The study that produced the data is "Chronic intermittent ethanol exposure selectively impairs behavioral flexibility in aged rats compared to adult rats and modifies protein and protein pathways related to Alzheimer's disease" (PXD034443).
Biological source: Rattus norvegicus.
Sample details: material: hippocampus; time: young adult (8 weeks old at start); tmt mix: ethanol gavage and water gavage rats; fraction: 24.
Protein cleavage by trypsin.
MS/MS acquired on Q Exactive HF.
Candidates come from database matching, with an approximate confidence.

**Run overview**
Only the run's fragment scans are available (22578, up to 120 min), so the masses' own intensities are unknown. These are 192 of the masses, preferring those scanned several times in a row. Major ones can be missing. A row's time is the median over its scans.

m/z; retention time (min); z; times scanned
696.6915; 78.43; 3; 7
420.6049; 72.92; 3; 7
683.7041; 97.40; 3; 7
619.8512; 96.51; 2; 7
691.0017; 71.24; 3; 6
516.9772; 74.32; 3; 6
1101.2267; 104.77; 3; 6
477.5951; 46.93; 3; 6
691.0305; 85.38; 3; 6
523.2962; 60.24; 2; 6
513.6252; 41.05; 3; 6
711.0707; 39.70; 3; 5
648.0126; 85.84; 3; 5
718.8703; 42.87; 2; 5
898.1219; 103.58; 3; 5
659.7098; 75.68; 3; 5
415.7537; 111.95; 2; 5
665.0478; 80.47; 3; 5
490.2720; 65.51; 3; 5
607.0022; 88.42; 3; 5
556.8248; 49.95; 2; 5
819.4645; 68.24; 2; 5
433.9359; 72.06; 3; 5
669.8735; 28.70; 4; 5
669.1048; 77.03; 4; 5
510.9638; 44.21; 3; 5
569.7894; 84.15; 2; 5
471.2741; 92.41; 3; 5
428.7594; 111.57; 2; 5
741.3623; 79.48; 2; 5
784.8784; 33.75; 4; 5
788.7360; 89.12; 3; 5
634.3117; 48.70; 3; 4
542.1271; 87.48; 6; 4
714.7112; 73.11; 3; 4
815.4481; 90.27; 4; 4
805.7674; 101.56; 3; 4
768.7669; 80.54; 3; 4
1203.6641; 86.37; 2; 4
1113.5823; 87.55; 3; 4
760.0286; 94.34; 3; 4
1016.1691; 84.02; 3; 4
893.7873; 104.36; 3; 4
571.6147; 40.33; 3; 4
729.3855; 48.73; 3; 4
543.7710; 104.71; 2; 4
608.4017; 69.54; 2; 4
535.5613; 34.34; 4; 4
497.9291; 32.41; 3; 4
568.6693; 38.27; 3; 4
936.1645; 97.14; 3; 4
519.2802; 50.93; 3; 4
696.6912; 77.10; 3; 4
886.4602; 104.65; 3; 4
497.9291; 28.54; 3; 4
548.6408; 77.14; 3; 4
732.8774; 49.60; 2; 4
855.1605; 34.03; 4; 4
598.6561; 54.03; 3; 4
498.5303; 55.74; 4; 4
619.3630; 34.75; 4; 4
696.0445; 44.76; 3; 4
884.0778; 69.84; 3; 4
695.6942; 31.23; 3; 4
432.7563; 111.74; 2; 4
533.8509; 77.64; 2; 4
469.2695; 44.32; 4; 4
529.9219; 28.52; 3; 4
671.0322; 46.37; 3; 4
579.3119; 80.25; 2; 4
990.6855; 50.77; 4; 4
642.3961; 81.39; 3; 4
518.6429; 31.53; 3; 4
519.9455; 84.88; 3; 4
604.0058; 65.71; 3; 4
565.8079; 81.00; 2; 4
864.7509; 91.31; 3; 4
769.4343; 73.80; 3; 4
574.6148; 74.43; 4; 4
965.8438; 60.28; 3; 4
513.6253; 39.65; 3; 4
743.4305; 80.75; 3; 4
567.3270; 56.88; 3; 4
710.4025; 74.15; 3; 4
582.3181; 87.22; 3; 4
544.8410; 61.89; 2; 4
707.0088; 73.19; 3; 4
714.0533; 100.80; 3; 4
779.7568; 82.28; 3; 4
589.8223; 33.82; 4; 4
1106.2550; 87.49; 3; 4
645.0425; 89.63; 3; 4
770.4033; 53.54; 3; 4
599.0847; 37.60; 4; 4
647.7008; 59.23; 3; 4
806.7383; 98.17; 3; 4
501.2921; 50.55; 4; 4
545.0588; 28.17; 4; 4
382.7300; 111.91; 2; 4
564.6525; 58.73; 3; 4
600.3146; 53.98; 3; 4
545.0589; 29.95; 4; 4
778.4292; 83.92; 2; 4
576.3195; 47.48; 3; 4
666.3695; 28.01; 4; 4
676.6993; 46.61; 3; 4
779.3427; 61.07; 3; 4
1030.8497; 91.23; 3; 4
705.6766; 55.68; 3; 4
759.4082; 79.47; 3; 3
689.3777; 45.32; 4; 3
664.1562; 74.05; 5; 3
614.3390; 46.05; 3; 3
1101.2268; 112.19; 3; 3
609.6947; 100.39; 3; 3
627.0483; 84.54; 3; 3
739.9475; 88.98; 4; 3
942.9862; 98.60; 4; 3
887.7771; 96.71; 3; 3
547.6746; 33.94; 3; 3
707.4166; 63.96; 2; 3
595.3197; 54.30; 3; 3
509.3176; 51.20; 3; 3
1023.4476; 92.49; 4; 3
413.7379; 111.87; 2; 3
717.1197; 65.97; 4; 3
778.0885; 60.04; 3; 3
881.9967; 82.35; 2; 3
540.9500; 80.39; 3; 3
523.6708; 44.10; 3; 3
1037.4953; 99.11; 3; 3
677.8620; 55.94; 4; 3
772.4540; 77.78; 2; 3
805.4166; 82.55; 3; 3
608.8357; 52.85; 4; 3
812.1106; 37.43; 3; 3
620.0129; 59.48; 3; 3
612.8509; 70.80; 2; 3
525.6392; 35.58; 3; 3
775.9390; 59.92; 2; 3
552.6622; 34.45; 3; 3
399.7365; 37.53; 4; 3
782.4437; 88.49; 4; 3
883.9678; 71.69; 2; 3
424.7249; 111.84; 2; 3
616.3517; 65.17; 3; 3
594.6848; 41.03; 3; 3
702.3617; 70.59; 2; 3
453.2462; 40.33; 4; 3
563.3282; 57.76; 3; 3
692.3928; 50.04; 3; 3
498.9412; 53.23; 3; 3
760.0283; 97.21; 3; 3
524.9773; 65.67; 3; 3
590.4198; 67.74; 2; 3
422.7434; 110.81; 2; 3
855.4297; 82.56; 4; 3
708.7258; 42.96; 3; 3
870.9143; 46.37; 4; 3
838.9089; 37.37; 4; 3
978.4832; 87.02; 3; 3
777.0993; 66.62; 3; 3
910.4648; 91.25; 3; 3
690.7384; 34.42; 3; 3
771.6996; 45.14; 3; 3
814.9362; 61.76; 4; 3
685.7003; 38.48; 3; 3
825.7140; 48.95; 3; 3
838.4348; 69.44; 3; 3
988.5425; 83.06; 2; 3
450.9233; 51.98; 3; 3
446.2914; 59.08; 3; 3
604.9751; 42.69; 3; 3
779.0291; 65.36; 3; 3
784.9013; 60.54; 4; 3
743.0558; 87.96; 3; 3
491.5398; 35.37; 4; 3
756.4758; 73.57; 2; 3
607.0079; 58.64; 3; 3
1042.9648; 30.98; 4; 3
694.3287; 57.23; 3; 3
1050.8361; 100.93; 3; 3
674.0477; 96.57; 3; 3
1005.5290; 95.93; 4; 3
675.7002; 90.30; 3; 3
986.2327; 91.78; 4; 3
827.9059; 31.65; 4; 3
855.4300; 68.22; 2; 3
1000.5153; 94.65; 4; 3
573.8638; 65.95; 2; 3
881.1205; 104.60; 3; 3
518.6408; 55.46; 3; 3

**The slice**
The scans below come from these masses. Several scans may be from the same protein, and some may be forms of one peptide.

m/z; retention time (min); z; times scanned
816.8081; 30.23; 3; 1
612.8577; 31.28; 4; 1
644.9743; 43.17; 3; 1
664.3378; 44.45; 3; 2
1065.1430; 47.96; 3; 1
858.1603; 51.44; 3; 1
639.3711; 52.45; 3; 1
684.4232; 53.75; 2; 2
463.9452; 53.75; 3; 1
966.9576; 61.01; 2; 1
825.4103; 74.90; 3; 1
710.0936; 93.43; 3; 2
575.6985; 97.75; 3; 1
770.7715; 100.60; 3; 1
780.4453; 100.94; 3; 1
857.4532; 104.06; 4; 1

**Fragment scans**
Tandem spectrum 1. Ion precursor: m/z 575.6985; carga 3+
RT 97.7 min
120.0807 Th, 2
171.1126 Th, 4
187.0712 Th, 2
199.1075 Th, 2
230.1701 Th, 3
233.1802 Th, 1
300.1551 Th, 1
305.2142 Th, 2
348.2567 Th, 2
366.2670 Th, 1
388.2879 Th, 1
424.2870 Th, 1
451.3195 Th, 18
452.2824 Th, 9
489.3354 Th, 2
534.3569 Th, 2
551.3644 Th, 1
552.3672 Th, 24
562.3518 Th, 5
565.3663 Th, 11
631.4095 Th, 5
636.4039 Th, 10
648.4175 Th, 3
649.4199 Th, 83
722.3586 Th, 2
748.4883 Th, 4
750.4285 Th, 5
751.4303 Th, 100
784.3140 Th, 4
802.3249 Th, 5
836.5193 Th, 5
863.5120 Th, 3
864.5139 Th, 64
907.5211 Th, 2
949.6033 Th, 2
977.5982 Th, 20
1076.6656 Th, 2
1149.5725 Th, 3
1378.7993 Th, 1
Annotation:
ion	m/z
y1 +K[+304.2071]	451.3195
y2 +T	552.3672
y3 +P	649.4199
y4 +V	748.4883
b1 +[+304.2071]-F	452.2824
b2 +L	565.3663
b3 +A	636.4039
b4 +D	751.4303
b5 +L	864.5139
b6 +L	977.5982
b7 +V	1076.6656
y2-H2O	534.3569
y3-H2O	631.4095
a1	424.2870
a5	836.5193
a6	949.6033
int. PT-CO	171.1126
int. AD	187.0712
int. PT	199.1075
int. LAD	300.1551
imm F	120.0807
cleaved tag	305.2142
Hits:
  [+304.2071]-FLADLLVPTK[+304.2071] [confident]
Source protein: Glutathione S-transferase LANCL1 (Lancl1, Q9QX69)

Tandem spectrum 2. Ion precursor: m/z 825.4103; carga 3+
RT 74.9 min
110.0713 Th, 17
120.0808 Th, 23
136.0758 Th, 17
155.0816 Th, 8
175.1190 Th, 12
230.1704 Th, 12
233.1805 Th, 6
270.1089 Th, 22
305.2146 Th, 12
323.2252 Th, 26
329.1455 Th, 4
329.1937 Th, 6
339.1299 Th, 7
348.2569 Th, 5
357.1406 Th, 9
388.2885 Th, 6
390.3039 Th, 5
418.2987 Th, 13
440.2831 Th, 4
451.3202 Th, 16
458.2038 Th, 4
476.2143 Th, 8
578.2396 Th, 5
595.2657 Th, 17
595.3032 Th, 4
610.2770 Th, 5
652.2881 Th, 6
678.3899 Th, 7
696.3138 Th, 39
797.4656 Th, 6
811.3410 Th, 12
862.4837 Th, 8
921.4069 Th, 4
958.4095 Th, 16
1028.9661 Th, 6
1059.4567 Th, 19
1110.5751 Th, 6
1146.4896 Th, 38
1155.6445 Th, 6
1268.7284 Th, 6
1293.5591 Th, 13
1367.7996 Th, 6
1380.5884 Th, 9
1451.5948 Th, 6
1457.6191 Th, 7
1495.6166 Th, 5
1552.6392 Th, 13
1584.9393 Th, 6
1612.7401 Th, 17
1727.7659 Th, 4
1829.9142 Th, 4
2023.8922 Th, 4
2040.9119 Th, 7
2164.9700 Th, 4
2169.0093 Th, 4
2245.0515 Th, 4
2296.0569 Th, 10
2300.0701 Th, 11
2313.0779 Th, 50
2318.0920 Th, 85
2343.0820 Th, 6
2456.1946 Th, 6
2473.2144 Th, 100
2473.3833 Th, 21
Annotation: none
Hits: unknown

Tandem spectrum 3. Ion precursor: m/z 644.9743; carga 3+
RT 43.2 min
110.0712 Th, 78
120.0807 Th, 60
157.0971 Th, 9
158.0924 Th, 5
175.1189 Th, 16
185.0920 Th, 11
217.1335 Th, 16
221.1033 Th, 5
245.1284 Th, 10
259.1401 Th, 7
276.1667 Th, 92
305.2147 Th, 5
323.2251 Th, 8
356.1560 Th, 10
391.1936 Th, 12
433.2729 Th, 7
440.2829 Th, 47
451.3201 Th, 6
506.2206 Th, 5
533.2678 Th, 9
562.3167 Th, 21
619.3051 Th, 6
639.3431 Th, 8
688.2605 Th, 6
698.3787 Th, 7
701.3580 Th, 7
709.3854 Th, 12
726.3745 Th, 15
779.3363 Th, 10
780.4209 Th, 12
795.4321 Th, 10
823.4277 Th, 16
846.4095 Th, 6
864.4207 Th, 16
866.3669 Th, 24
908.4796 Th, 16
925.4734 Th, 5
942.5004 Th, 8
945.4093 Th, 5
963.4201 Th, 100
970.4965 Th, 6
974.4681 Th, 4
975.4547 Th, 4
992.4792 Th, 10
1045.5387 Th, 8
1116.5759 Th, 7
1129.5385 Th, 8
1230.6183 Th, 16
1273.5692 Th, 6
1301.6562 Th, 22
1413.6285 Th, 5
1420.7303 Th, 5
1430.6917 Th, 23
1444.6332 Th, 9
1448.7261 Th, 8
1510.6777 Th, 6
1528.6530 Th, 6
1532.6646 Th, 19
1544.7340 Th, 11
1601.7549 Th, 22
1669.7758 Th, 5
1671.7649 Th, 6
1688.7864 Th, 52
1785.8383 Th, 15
Annotation:
ion	m/z
y1 +R	175.1189
y2 +T	276.1667
y3 +D	391.1936
y4 +D	506.2206
y5 +L	619.3051
y6 +C[+57.0215]	779.3363
y7 +S	866.3669
y8 +P	963.4201
b6	970.4965
y1-NH3	158.0924
y2-NH3	259.1401
y8-H2O	945.4093
a6	942.5004
int. PSGN	356.1560
int. PSC[+57.0215]LDD	688.2605
imm F	120.0807
cleaved tag	305.2147
Hits:
  [+304.2071]-FPSGNYPSC[+57.0215]LDDTR [confident]
Source protein: Glutathione S-transferase LANCL1 (Lancl1, Q9QX69)

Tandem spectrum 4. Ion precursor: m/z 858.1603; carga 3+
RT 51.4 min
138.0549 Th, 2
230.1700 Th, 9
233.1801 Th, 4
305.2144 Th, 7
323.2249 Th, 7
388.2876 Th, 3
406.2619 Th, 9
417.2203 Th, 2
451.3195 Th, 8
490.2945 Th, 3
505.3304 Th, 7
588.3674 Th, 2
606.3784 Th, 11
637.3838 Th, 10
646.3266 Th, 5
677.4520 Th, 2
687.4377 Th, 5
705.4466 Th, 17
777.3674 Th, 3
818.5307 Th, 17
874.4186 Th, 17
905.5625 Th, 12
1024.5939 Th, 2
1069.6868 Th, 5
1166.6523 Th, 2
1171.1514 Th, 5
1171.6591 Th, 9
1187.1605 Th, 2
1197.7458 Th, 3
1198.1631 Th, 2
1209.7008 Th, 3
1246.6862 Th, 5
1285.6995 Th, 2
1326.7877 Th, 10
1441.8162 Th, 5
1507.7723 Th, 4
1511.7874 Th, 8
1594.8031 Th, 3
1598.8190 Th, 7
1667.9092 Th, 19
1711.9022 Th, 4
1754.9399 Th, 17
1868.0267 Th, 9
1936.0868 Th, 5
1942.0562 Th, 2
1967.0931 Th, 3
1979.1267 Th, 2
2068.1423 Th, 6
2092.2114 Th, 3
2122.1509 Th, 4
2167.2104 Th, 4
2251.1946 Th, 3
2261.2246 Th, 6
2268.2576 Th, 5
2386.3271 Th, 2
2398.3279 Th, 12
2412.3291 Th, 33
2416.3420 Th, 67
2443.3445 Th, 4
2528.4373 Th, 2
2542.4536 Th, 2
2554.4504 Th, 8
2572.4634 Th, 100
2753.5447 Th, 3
Annotation:
ion	m/z
y1 +K[+304.2071]	451.3195
y3 +GE	637.3838
y4 +K[+304.2071]	1069.6868
y5 +Q	1197.7458
y6 +E	1326.7877
y7 +D	1441.8162
y9 +PE	1667.9092
y10 +S	1754.9399
y11 +I	1868.0267
y12 +V	1967.0931
y13 +T	2068.1423
y14 +V	2167.2104
b1 +[+304.2071]-T	406.2619
b2 +V	505.3304
b3 +T	606.3784
b4 +V	705.4466
b5 +I	818.5307
b6 +S	905.5625
b9 +PED	1246.6862
b12 +EQK[+304.2071]	1936.0868
b14 +GE	2122.1509
b3-H2O	588.3674
b4-H2O	687.4377
a4	677.4520
precursor	2572.4634
cleaved tag	305.2144
Hits:
  [+304.2071]-TVTVISPEDEQK[+304.2071]GEK[+304.2071] [confident]
Source protein: SBF1/SBF2 domain-containing protein (6430548M08Rikl, A6IZL7)

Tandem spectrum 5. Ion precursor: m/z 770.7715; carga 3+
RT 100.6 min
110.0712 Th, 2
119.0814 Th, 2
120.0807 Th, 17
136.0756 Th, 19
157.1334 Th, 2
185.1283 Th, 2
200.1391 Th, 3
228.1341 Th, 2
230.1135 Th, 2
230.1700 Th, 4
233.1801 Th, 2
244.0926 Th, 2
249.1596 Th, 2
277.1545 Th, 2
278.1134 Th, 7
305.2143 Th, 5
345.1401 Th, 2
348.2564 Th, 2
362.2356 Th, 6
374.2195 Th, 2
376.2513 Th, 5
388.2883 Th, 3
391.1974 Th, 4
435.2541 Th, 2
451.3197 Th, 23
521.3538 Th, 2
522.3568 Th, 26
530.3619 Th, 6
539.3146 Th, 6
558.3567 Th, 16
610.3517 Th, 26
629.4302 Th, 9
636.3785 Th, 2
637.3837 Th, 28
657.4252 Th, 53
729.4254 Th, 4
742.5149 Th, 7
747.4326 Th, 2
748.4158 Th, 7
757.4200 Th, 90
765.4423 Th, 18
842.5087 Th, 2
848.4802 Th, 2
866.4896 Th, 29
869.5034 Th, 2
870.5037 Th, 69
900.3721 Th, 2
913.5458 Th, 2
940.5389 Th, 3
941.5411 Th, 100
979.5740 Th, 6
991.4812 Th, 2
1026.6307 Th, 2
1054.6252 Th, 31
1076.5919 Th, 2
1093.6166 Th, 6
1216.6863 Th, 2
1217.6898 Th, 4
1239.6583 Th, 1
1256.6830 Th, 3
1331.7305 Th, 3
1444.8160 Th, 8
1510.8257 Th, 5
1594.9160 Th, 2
Annotation:
ion	m/z
y1 +K[+304.2071]	451.3197
y2 +A	522.3568
y3 +D	637.3837
y4 +Q	765.4423
y5 +T	866.4896
y6 +L	979.5740
y7 +N	1093.6166
y8 +Y	1256.6830
b1 +[+304.2071]-A	376.2513
b2 +Y	539.3146
b3 +A	610.3517
b4 +F	757.4200
b5 +L	870.5037
b6 +A	941.5411
b7 +L	1054.6252
b8 +Y	1217.6898
b9 +N	1331.7305
b10 +L	1444.8160
y4-H2O	747.4326
y4-NH3	748.4158
y4-H2O(2+)	374.2195
y5-H2O	848.4802
y7-NH3	1076.5919
y8-NH3	1239.6583
a1	348.2564
a4	729.4254
a5	842.5087
a6	913.5458
a7	1026.6307
int. LA-CO	157.1334
int. LA	185.1283
int. NL-CO	200.1391
int. NL	228.1341
int. TQ	230.1135
int. QD	244.0926
int. LY-CO	249.1596
int. LY	277.1545
int. YN	278.1134
int. TQD	345.1401
int. LYN	391.1974
imm F	120.0807
imm Y	136.0756
cleaved tag	305.2143
Hits:
  [+304.2071]-AYAFLALYNLTQDAK[+304.2071] [confident]
Source protein: Glutathione S-transferase LANCL1 (Lancl1, Q9QX69)

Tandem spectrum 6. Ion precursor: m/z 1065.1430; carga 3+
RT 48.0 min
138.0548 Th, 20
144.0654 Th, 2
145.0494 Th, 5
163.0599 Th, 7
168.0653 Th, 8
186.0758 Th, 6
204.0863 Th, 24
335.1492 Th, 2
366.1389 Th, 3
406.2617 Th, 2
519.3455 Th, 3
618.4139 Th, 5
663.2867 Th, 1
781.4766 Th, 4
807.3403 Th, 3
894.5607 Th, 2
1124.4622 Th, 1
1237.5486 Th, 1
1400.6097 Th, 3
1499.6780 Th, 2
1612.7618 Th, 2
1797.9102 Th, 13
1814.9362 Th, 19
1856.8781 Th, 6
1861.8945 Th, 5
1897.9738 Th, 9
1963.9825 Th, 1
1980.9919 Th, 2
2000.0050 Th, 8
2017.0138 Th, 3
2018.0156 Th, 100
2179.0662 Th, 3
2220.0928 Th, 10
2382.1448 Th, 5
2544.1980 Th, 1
Annotation:
ion	m/z
y2 +C[+57.0215]R	335.1492
y5 +AQE	663.2867
y7 +GS	807.3403
b1 +[+304.2071]-T	406.2617
b2 +I	519.3455
b3 +V	618.4139
b4 +Y	781.4766
b5 +L	894.5607
oxonium HexNAc fragment	138.0548
oxonium HexNAc fragment	144.0654
oxonium HexNAc-2H2O	168.0653
oxonium HexNAc-H2O	186.0758
oxonium HexNAc	204.0863
oxonium HexHexNAc	366.1389
Y0	1814.9362
Y1	2018.0156
Hits:
  [+304.2071]-TIVYLN[+1378.4757]GSAQEC[+57.0215]R [probable]
Source protein: 5'-nucleotidase (Nt5e, P21588)

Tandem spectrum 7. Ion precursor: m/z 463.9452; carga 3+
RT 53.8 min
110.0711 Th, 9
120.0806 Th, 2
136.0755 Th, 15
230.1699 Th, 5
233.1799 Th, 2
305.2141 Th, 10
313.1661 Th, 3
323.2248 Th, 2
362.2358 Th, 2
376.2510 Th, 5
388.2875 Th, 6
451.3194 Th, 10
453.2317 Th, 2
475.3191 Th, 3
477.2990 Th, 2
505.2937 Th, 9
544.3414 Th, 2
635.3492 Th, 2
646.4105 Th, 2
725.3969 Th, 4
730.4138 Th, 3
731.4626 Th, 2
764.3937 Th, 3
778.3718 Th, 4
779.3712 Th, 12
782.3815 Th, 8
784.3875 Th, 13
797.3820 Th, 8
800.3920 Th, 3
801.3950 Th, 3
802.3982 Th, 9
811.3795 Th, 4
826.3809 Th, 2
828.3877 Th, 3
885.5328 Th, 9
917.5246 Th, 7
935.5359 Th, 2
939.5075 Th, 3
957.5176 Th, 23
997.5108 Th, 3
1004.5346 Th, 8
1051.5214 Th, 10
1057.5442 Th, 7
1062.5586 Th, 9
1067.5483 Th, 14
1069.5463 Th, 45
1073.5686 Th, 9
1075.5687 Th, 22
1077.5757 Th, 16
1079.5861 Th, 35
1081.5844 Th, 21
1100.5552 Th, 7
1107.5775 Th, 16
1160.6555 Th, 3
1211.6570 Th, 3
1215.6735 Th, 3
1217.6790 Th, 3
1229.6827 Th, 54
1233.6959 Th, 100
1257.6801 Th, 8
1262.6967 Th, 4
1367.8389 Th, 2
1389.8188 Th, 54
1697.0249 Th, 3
Annotation:
ion	m/z
y1 +K[+304.2071]	451.3194
y5	885.5328
b1 +[+304.2071]-A	376.2510
b2 +E	505.2937
b4 +II	731.4626
b6 +AD[+21.9819]	939.5075
a2	477.2990
precursor	1389.8188
cleaved tag	305.2141
Hits:
  [+304.2071]-AEIIADK[+304.2071] plus a sodium ion in place of a proton (+21.982 Da), site not determined [unlikely]
Source protein: Heterogeneous nuclear ribonucleoprotein A0 (Hnrnpa0, A0ABK0LU98), if the peptide is right

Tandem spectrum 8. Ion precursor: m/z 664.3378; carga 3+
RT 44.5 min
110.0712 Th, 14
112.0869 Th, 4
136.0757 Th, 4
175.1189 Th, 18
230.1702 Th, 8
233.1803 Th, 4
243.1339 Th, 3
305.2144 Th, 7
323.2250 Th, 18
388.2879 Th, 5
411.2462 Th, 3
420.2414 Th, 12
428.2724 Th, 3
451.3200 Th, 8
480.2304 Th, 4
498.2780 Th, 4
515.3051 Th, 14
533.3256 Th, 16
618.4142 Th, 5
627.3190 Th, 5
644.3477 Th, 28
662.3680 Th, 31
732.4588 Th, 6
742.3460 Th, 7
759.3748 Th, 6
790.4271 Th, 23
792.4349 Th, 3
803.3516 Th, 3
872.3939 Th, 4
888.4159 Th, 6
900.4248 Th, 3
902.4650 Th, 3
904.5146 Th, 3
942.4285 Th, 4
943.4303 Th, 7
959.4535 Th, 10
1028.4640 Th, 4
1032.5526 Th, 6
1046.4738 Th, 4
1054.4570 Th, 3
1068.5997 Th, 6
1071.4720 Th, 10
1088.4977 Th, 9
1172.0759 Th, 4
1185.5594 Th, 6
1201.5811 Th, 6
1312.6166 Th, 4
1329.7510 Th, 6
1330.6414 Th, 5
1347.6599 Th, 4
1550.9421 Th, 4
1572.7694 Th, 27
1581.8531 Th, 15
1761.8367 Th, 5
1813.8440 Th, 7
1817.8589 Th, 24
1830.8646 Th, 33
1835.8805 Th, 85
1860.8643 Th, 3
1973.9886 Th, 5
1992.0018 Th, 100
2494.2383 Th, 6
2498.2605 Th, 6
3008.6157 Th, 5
Annotation:
ion	m/z
y1 +R	175.1189
y3 +PR	428.2724
y4 +S	515.3051
y5 +E	644.3477
y6 +D	759.3748
y7 +E	888.4159
y8 +A	959.4535
y8(2+)	480.2304
y9 +E	1088.4977
y10 +L	1201.5811
b1 +[+304.2071]-D	420.2414
b2 +L	533.3256
b3 +E	662.3680
b4 +Q	790.4271
b6 +LE	1032.5526
b9 +AED	1347.6599
y3-NH3	411.2462
y4-NH3	498.2780
y5-NH3	627.3190
y6-NH3	742.3460
y8-NH3	942.4285
y9-NH3	1071.4720
y11-NH3	1312.6166
b9-NH3	1330.6414
imm R-NH3	112.0869
cleaved tag	305.2144
Hits:
  [+304.2071]-DLEQLEAEDESPRR [confident]
Source protein: Active breakpoint cluster region-related protein (Abr, A0A8I6A3Q6)

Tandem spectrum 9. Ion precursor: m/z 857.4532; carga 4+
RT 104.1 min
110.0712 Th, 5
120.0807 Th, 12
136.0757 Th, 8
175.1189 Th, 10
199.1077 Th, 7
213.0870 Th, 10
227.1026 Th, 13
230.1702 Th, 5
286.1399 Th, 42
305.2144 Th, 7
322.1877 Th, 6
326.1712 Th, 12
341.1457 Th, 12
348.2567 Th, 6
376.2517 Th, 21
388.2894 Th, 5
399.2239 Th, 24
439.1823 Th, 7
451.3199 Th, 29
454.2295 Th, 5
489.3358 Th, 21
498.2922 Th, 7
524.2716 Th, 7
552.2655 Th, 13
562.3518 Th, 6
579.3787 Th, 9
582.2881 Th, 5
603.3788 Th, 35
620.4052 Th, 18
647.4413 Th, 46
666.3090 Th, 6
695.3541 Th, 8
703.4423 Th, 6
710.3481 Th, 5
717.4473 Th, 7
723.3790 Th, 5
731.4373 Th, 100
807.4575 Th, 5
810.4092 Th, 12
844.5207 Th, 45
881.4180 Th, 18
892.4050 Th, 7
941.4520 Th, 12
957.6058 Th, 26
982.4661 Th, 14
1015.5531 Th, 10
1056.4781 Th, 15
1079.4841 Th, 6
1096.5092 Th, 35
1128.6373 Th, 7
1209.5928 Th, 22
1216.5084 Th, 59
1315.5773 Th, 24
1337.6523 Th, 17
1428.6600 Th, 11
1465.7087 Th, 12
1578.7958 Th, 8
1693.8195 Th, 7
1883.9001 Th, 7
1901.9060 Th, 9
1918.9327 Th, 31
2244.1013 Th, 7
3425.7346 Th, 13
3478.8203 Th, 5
Annotation:
ion	m/z
y1 +R	175.1189
y2 +F	322.1877
y5 +MEI	695.3541
y7 +GE	881.4180
y8 +T	982.4661
y9 +N	1096.5092
y10 +L	1209.5928
y11 +Q	1337.6523
y12 +Q	1465.7087
y13 +L	1578.7958
y14 +D	1693.8195
y16 +PQ	1918.9327
y19 +PDL	2244.1013
b1 +[+304.2071]-A	376.2517
b2 +L	489.3358
b3 +N	603.3788
b4 +Q	731.4373
b5 +L	844.5207
b6 +L	957.6058
y9-NH3	1079.4841
y16-NH3	1901.9060
a1	348.2567
a4	703.4423
int. PE-CO	199.1077
int. PD	213.0870
int. PE	227.1026
int. PDL	326.1712
int. PQD	341.1457
int. PEPD	439.1823
int. DLPQ	454.2295
int. PEPDL	552.2655
int. PQDLQ	582.2881
int. PDLPQD	666.3090
int. PQDLQQ	710.3481
imm F	120.0807
cleaved tag	305.2144
Hits:
  [+304.2071]-ALNQLLPEPDLPQDLQQLNTGEMEIFR [confident]
Source protein: Signal transducer and activator of transcription (Stat2, Q5XI26)

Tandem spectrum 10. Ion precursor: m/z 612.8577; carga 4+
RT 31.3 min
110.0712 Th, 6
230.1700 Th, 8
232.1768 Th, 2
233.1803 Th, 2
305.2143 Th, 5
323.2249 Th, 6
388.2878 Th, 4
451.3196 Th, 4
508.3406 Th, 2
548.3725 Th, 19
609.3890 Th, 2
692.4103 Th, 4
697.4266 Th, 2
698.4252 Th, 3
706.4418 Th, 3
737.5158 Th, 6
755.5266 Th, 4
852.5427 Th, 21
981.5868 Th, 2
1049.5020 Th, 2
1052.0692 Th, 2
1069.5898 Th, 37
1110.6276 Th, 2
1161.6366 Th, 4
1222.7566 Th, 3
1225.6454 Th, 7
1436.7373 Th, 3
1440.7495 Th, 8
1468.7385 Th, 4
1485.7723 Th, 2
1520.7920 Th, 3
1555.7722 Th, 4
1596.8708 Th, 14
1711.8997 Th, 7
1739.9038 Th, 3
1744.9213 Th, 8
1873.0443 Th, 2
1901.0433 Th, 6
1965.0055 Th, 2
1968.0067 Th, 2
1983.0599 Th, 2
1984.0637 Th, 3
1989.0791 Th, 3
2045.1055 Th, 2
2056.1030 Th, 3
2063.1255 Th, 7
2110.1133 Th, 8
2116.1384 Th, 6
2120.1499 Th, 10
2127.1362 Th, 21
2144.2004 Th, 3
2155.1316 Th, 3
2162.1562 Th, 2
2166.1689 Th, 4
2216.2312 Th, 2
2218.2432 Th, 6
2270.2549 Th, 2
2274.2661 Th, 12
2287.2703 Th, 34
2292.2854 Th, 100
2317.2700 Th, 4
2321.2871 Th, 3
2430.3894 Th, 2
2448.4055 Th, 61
Annotation:
ion	m/z
y1 +K[+304.2071]	451.3196
y2 +P	548.3725
y8	1596.8708
y9 +N[+0.9840]	1711.8997
b1 +[+304.2071]-K[+304.2071]	737.5158
b2 +N[+0.9840]	852.5427
b3 +E	981.5868
b4 +E	1110.6276
b5 +D	1225.6454
b7 +EN	1468.7385
b8 +K[+304.2071]	1901.0433
a7	1440.7495
a8	1873.0443
precursor	2448.4055
cleaved tag	305.2143
Hits:
  [+304.2071]-K[+304.2071]N[+0.9840]EEDENK[+304.2071]PK[+304.2071] [confident]
Source protein: SBF1/SBF2 domain-containing protein (6430548M08Rikl, A6IZL7)

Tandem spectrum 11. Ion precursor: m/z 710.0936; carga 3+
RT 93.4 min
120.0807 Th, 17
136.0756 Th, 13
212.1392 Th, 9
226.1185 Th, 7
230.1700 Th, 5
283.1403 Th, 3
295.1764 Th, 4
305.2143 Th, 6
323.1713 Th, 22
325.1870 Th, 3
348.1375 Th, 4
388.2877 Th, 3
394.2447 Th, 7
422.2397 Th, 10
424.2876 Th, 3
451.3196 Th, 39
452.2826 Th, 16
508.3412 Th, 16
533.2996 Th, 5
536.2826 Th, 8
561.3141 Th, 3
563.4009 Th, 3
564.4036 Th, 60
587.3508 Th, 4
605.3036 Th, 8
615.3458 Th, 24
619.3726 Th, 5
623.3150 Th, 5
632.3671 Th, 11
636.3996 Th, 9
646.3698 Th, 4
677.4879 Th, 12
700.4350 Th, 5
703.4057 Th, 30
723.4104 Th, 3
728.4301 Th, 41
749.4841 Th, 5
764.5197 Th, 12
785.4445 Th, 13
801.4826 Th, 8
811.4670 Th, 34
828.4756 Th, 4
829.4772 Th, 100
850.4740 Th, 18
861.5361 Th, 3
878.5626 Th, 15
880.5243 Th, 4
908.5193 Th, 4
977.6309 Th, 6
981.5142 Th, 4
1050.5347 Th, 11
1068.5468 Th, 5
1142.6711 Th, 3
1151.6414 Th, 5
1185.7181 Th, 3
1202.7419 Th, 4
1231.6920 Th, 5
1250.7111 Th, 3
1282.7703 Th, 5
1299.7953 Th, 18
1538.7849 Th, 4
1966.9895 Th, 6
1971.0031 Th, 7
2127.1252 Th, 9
Annotation:
ion	m/z
y1 +K[+304.2071]	451.3196
y2 +L	564.4036
y3 +I	677.4879
y4 +S	764.5197
y5 +N	878.5626
y6 +V	977.6309
y8 +PQ	1202.7419
y9 +P	1299.7953
b1 +[+304.2071]-F	452.2826
b2 +Y	615.3458
b3 +L	728.4301
b4 +T	829.4772
b7 +PPQ	1151.6414
b8 +V	1250.7111
y5-NH3	861.5361
y8-NH3	1185.7181
y9-NH3	1282.7703
b4-H2O	811.4670
b5-H2O	908.5193
a1	424.2876
a2	587.3508
a3	700.4350
a4	801.4826
int. PQ	226.1185
int. PPQ	323.1713
int. PQV	325.1870
int. PPQV	422.2397
int. PPQVN	536.2826
int. PPQVNS	623.3150
imm F	120.0807
imm Y	136.0756
cleaved tag	305.2143
Hits:
  [+304.2071]-FYLTPPQVNSILK[+304.2071] [confident]
Source protein: [Pyruvate dehydrogenase [acetyl-transferring]]-phosphatase 1, mitochondrial (Pdp1, O88483)

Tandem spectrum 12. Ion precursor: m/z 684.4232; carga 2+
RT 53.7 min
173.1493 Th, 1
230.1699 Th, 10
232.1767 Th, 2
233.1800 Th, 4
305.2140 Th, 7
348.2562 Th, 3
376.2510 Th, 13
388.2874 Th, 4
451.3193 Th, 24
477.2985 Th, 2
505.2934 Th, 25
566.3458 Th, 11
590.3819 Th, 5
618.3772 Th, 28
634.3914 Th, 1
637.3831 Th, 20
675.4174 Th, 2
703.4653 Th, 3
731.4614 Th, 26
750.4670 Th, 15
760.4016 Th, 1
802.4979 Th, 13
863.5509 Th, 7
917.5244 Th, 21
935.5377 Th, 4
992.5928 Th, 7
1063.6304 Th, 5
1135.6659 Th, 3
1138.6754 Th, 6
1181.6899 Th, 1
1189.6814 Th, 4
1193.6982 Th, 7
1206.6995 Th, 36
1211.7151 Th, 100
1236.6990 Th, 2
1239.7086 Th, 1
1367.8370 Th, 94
Annotation:
ion	m/z
y1 +K[+304.2071]	451.3193
y2 +D	566.3458
y3 +A	637.3831
y4 +I	750.4670
y5 +I	863.5509
y6 +E	992.5928
b1 +[+304.2071]-A	376.2510
b2 +E	505.2934
b3 +I	618.3772
b4 +I	731.4614
b5 +A	802.4979
b6 +D	917.5244
a1	348.2562
a2	477.2985
a3	590.3819
a4	703.4653
precursor-H2O(2+)	675.4174
precursor	1367.8370
cleaved tag	305.2140
Hits:
  [+304.2071]-AEIIADK[+304.2071] [confident]
Source protein: Heterogeneous nuclear ribonucleoprotein A0 (Hnrnpa0, A0ABK0LU98)

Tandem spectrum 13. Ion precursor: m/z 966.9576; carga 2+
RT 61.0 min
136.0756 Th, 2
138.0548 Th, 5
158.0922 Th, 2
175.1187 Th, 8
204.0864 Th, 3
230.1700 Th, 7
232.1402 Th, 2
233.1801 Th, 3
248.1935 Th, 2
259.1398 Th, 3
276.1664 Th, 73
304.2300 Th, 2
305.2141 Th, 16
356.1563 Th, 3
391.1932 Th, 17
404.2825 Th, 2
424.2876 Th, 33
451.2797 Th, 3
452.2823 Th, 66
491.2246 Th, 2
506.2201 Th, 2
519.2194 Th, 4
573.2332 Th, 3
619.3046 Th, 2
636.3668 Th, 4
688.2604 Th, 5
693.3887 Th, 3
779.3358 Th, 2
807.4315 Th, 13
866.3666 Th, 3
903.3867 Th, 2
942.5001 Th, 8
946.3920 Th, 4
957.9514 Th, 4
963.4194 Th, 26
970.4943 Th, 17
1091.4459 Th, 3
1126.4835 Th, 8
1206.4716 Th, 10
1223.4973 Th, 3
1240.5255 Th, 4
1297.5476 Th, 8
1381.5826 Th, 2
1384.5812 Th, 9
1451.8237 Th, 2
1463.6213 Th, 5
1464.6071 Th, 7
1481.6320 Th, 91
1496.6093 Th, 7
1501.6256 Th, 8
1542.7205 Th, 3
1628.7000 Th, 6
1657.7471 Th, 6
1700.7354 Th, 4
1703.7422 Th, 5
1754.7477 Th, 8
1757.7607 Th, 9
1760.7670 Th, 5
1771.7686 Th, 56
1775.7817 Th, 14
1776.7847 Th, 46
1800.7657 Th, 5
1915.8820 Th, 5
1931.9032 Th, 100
The same neutral mass as scan 3, at another charge, but 18 min later. Shared peaks include that scan's y1, y2, y3, y4, y5, y6, y7 and y8.
Annotation:
ion	m/z
y1 +R	175.1187
y2 +T	276.1664
y3 +D	391.1932
y4 +D	506.2201
y5 +L	619.3046
y6 +C[+57.0215]	779.3358
y7 +S	866.3666
y8 +P	963.4194
y9 +Y	1126.4835
y10 +N	1240.5255
y11 +G	1297.5476
y12 +S	1384.5812
y13 +P	1481.6320
b1 +[+304.2071]-F	452.2823
b3 +PS	636.3668
b4 +G	693.3887
b5 +N	807.4315
b6 +Y	970.4943
b11	1542.7205
b12 +D	1657.7471
y1-NH3	158.0922
y2-NH3	259.1398
y8-NH3	946.3920
y10-NH3	1223.4973
y13-H2O	1463.6213
y13-NH3	1464.6071
a1	424.2876
a6	942.5001
precursor-H2O(2+)	957.9514
int. PSGN	356.1563
int. PSGNY	519.2194
int. PSC[+57.0215]LD	573.2332
int. PSC[+57.0215]LDD	688.2604
imm Y	136.0756
cleaved tag	305.2141
Hits:
  [+304.2071]-FPSGNYPSC[+57.0215]LDDTR [confident]
Source protein: Glutathione S-transferase LANCL1 (Lancl1, Q9QX69)

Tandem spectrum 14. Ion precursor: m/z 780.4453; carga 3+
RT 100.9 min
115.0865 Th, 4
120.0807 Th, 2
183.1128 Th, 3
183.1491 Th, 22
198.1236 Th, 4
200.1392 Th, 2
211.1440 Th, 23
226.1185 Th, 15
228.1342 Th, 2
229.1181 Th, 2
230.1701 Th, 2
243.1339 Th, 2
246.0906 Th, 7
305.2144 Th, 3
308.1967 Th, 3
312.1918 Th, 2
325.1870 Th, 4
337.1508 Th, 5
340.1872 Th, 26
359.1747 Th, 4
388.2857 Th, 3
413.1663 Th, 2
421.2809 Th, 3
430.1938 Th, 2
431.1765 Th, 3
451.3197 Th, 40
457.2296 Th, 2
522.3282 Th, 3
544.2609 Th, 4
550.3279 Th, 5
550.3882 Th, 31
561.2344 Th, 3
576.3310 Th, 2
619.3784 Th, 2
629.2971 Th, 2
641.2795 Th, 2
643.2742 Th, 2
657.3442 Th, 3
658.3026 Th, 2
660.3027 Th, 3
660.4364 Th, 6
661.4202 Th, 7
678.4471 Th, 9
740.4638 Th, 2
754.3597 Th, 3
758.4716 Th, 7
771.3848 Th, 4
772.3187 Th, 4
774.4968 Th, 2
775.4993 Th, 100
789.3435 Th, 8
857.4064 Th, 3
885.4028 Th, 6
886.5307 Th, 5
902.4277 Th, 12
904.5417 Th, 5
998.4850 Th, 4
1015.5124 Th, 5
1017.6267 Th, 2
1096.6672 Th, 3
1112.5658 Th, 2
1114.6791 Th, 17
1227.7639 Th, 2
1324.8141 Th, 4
Annotation:
ion	m/z
y1 +K[+304.2071]	451.3197
y2 +V	550.3882
y3 +Q	678.4471
y4 +P	775.4993
y5 +E	904.5417
y6 +L	1017.6267
y7 +P	1114.6791
y8 +L	1227.7639
y9 +P	1324.8141
b2 +MN	246.0906
b3 +L	359.1747
b5 +SD	561.2344
b6 +V	660.3027
b7 +E	789.3435
b8 +L	902.4277
b9 +I	1015.5124
b10 +P	1112.5658
y3-H2O	660.4364
y3-NH3	661.4202
y4-NH3	758.4716
y5-H2O	886.5307
y7-H2O	1096.6672
b6-NH3	643.2742
b7-NH3	772.3187
b8-NH3	885.4028
b9-NH3	998.4850
int. IP-CO	183.1491
int. PQ-CO	198.1236
int. NL-CO	200.1392
int. IP	211.1440
int. PQ	226.1185
int. NL	228.1342
int. VE	229.1181
int. EL	243.1339
int. PLP	308.1967
int. PQV	325.1870
int. PLE	340.1872
int. IPLP	421.2809
int. NLSD	430.1938
int. SDVE	431.1765
int. DVEL	457.2296
cleaved tag	305.2144
Hits:
  MNLSDVELIPLPLEPQVK[+304.2071] [confident]
Source protein: Phosphatidylinositol 3-kinase catalytic subunit type 3 (Pik3c3, O88763)

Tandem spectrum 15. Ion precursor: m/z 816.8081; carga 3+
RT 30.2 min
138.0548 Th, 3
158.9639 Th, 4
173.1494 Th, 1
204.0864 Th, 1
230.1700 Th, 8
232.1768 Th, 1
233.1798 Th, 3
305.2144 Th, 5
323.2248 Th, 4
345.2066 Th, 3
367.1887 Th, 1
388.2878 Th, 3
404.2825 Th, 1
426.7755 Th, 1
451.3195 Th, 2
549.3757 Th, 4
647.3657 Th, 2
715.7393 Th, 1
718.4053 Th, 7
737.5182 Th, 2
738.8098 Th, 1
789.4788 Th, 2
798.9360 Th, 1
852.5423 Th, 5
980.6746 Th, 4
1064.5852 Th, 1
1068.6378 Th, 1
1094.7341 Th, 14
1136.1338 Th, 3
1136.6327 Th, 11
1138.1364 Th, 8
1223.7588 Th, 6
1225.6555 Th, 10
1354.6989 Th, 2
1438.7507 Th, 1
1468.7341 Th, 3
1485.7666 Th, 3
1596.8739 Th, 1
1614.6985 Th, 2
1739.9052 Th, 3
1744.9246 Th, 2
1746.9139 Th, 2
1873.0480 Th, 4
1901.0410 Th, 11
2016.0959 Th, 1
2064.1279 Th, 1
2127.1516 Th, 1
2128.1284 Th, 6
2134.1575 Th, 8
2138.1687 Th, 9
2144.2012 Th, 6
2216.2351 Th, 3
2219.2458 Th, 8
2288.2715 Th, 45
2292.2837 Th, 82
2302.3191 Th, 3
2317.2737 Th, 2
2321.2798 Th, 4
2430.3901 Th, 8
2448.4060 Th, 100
Same neutral mass as scan 10, in a different charge state. Shared peaks include scan 10's b1, b2, b5, b7, b8, y1 and y8.
Annotation:
ion	m/z
y1 +K[+304.2071]	451.3195
y3 +K[+304.2071]P	980.6746
y5 +EN	1223.7588
y8 +EED	1596.8739
y8(2+)	798.9360
b1 +[+304.2071]-K[+304.2071]	737.5182
b2 +N[+0.9840]	852.5423
b2(2+)	426.7755
b5 +EED	1225.6555
b6 +E	1354.6989
b7 +N	1468.7341
b8 +K[+304.2071]	1901.0410
a8	1873.0480
precursor	2448.4060
cleaved tag	305.2144
Hits:
  [+304.2071]-K[+304.2071]N[+0.9840]EEDENK[+304.2071]PK[+304.2071] [probable]
Source protein: SBF1/SBF2 domain-containing protein (6430548M08Rikl, A6IZL7)

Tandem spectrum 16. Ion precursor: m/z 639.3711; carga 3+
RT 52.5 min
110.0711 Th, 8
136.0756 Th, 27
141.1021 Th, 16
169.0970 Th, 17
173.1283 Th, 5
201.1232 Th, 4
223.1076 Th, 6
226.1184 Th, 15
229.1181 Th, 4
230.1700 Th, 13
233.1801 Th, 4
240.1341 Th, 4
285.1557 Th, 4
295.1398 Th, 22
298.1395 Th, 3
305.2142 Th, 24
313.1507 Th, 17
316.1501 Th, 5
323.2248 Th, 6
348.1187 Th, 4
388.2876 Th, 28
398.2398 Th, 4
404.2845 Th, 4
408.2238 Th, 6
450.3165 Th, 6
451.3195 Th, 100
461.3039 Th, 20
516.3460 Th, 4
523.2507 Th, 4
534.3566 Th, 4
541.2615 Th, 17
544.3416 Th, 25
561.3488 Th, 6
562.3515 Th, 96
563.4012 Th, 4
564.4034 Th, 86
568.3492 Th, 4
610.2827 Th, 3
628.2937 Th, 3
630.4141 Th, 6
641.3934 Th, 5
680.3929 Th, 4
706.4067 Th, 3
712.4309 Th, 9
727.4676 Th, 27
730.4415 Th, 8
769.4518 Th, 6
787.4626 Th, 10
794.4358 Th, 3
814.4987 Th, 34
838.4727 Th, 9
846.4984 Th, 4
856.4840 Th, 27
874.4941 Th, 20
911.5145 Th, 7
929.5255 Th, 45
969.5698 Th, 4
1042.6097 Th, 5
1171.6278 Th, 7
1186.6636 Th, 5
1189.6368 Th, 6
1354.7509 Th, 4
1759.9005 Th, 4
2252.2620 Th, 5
Annotation:
ion	m/z
y1 +K[+304.2071]	451.3195
y2 +L	564.4034
y3 +Y	727.4676
y4 +S	814.4987
y5 +D	929.5255
y6 +I	1042.6097
y8 +GS	1186.6636
y10 +PA	1354.7509
b2 +EK[+304.2071]	562.3515
b4 +PA	730.4415
b5 +G	787.4626
b6 +S	874.4941
b9 +IDS	1189.6368
y5-H2O	911.5145
b2-H2O	544.3416
b3-H2O	641.3934
b4-H2O	712.4309
b5-H2O	769.4518
b6-H2O	856.4840
b7-H2O	969.5698
b9-H2O	1171.6278
a2	534.3566
a6	846.4984
int. PA-CO	141.1021
int. PA	169.0970
int. SI-CO	173.1283
int. SI	201.1232
int. PAG	226.1184
int. ID	229.1181
int. SID-H2O	298.1395
int. PAGS	313.1507
int. SID	316.1501
int. PAGSID	541.2615
imm Y	136.0756
cleaved tag	305.2142
Hits:
  EK[+304.2071]PAGSIDSYLK[+304.2071] [confident]
Source protein: SBF1/SBF2 domain-containing protein (6430548M08Rikl, A6IZL7)

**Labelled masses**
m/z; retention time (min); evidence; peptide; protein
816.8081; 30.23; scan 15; [+304.2071]-K[+304.2071]N[+0.9840]EEDENK[+304.2071]PK[+304.2071]; SBF1/SBF2 domain-containing protein (A6IZL7)
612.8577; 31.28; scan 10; [+304.2071]-K[+304.2071]N[+0.9840]EEDENK[+304.2071]PK[+304.2071]; SBF1/SBF2 domain-containing protein (A6IZL7)
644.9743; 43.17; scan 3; [+304.2071]-FPSGNYPSC[+57.0215]LDDTR; Lancl1
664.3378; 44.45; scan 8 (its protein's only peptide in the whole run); [+304.2071]-DLEQLEAEDESPRR; Abr (rests on one peptide)
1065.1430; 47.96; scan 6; [+304.2071]-TIVYLN[+1378.4757]GSAQEC[+57.0215]R; Nt5e
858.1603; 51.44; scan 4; [+304.2071]-TVTVISPEDEQK[+304.2071]GEK[+304.2071]; SBF1/SBF2 domain-containing protein (A6IZL7)
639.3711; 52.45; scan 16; EK[+304.2071]PAGSIDSYLK[+304.2071]; SBF1/SBF2 domain-containing protein (A6IZL7)
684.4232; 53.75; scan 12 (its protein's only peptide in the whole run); [+304.2071]-AEIIADK[+304.2071]; Hnrnpa0 (rests on one peptide)
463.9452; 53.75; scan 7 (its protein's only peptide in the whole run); [+304.2071]-AEIIADK[+304.2071] and a sodium ion in place of a proton (+21.982 Da), position not fixed by the fragments (only a guess); Hnrnpa0, if the peptide is right (rests on one peptide)
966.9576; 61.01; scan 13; [+304.2071]-FPSGNYPSC[+57.0215]LDDTR; Lancl1
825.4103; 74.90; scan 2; unlabelled; -
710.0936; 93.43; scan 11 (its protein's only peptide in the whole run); [+304.2071]-FYLTPPQVNSILK[+304.2071]; Pdp1 (rests on one peptide)
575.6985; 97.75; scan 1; [+304.2071]-FLADLLVPTK[+304.2071]; Lancl1
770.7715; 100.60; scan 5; [+304.2071]-AYAFLALYNLTQDAK[+304.2071]; Lancl1
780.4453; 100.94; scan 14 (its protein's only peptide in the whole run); MNLSDVELIPLPLEPQVK[+304.2071]; Pik3c3 (rests on one peptide)
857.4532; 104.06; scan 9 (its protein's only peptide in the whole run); [+304.2071]-ALNQLLPEPDLPQDLQQLNTGEMEIFR; Stat2 (rests on one peptide)

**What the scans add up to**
- Scans 1, 3, 5 and 13: 3 peptides of Glutathione S-transferase LANCL1 (Lancl1, Q9QX69). These scans cover residues 256-269, 329-343 and 382-391 of its 399 residues.
- Scans 4, 10, 15 and 16: 3 peptides of SBF1/SBF2 domain-containing protein (6430548M08Rikl, A6IZL7). These scans cover residues 203-214, 255-264 and 270-284 of its 407 residues.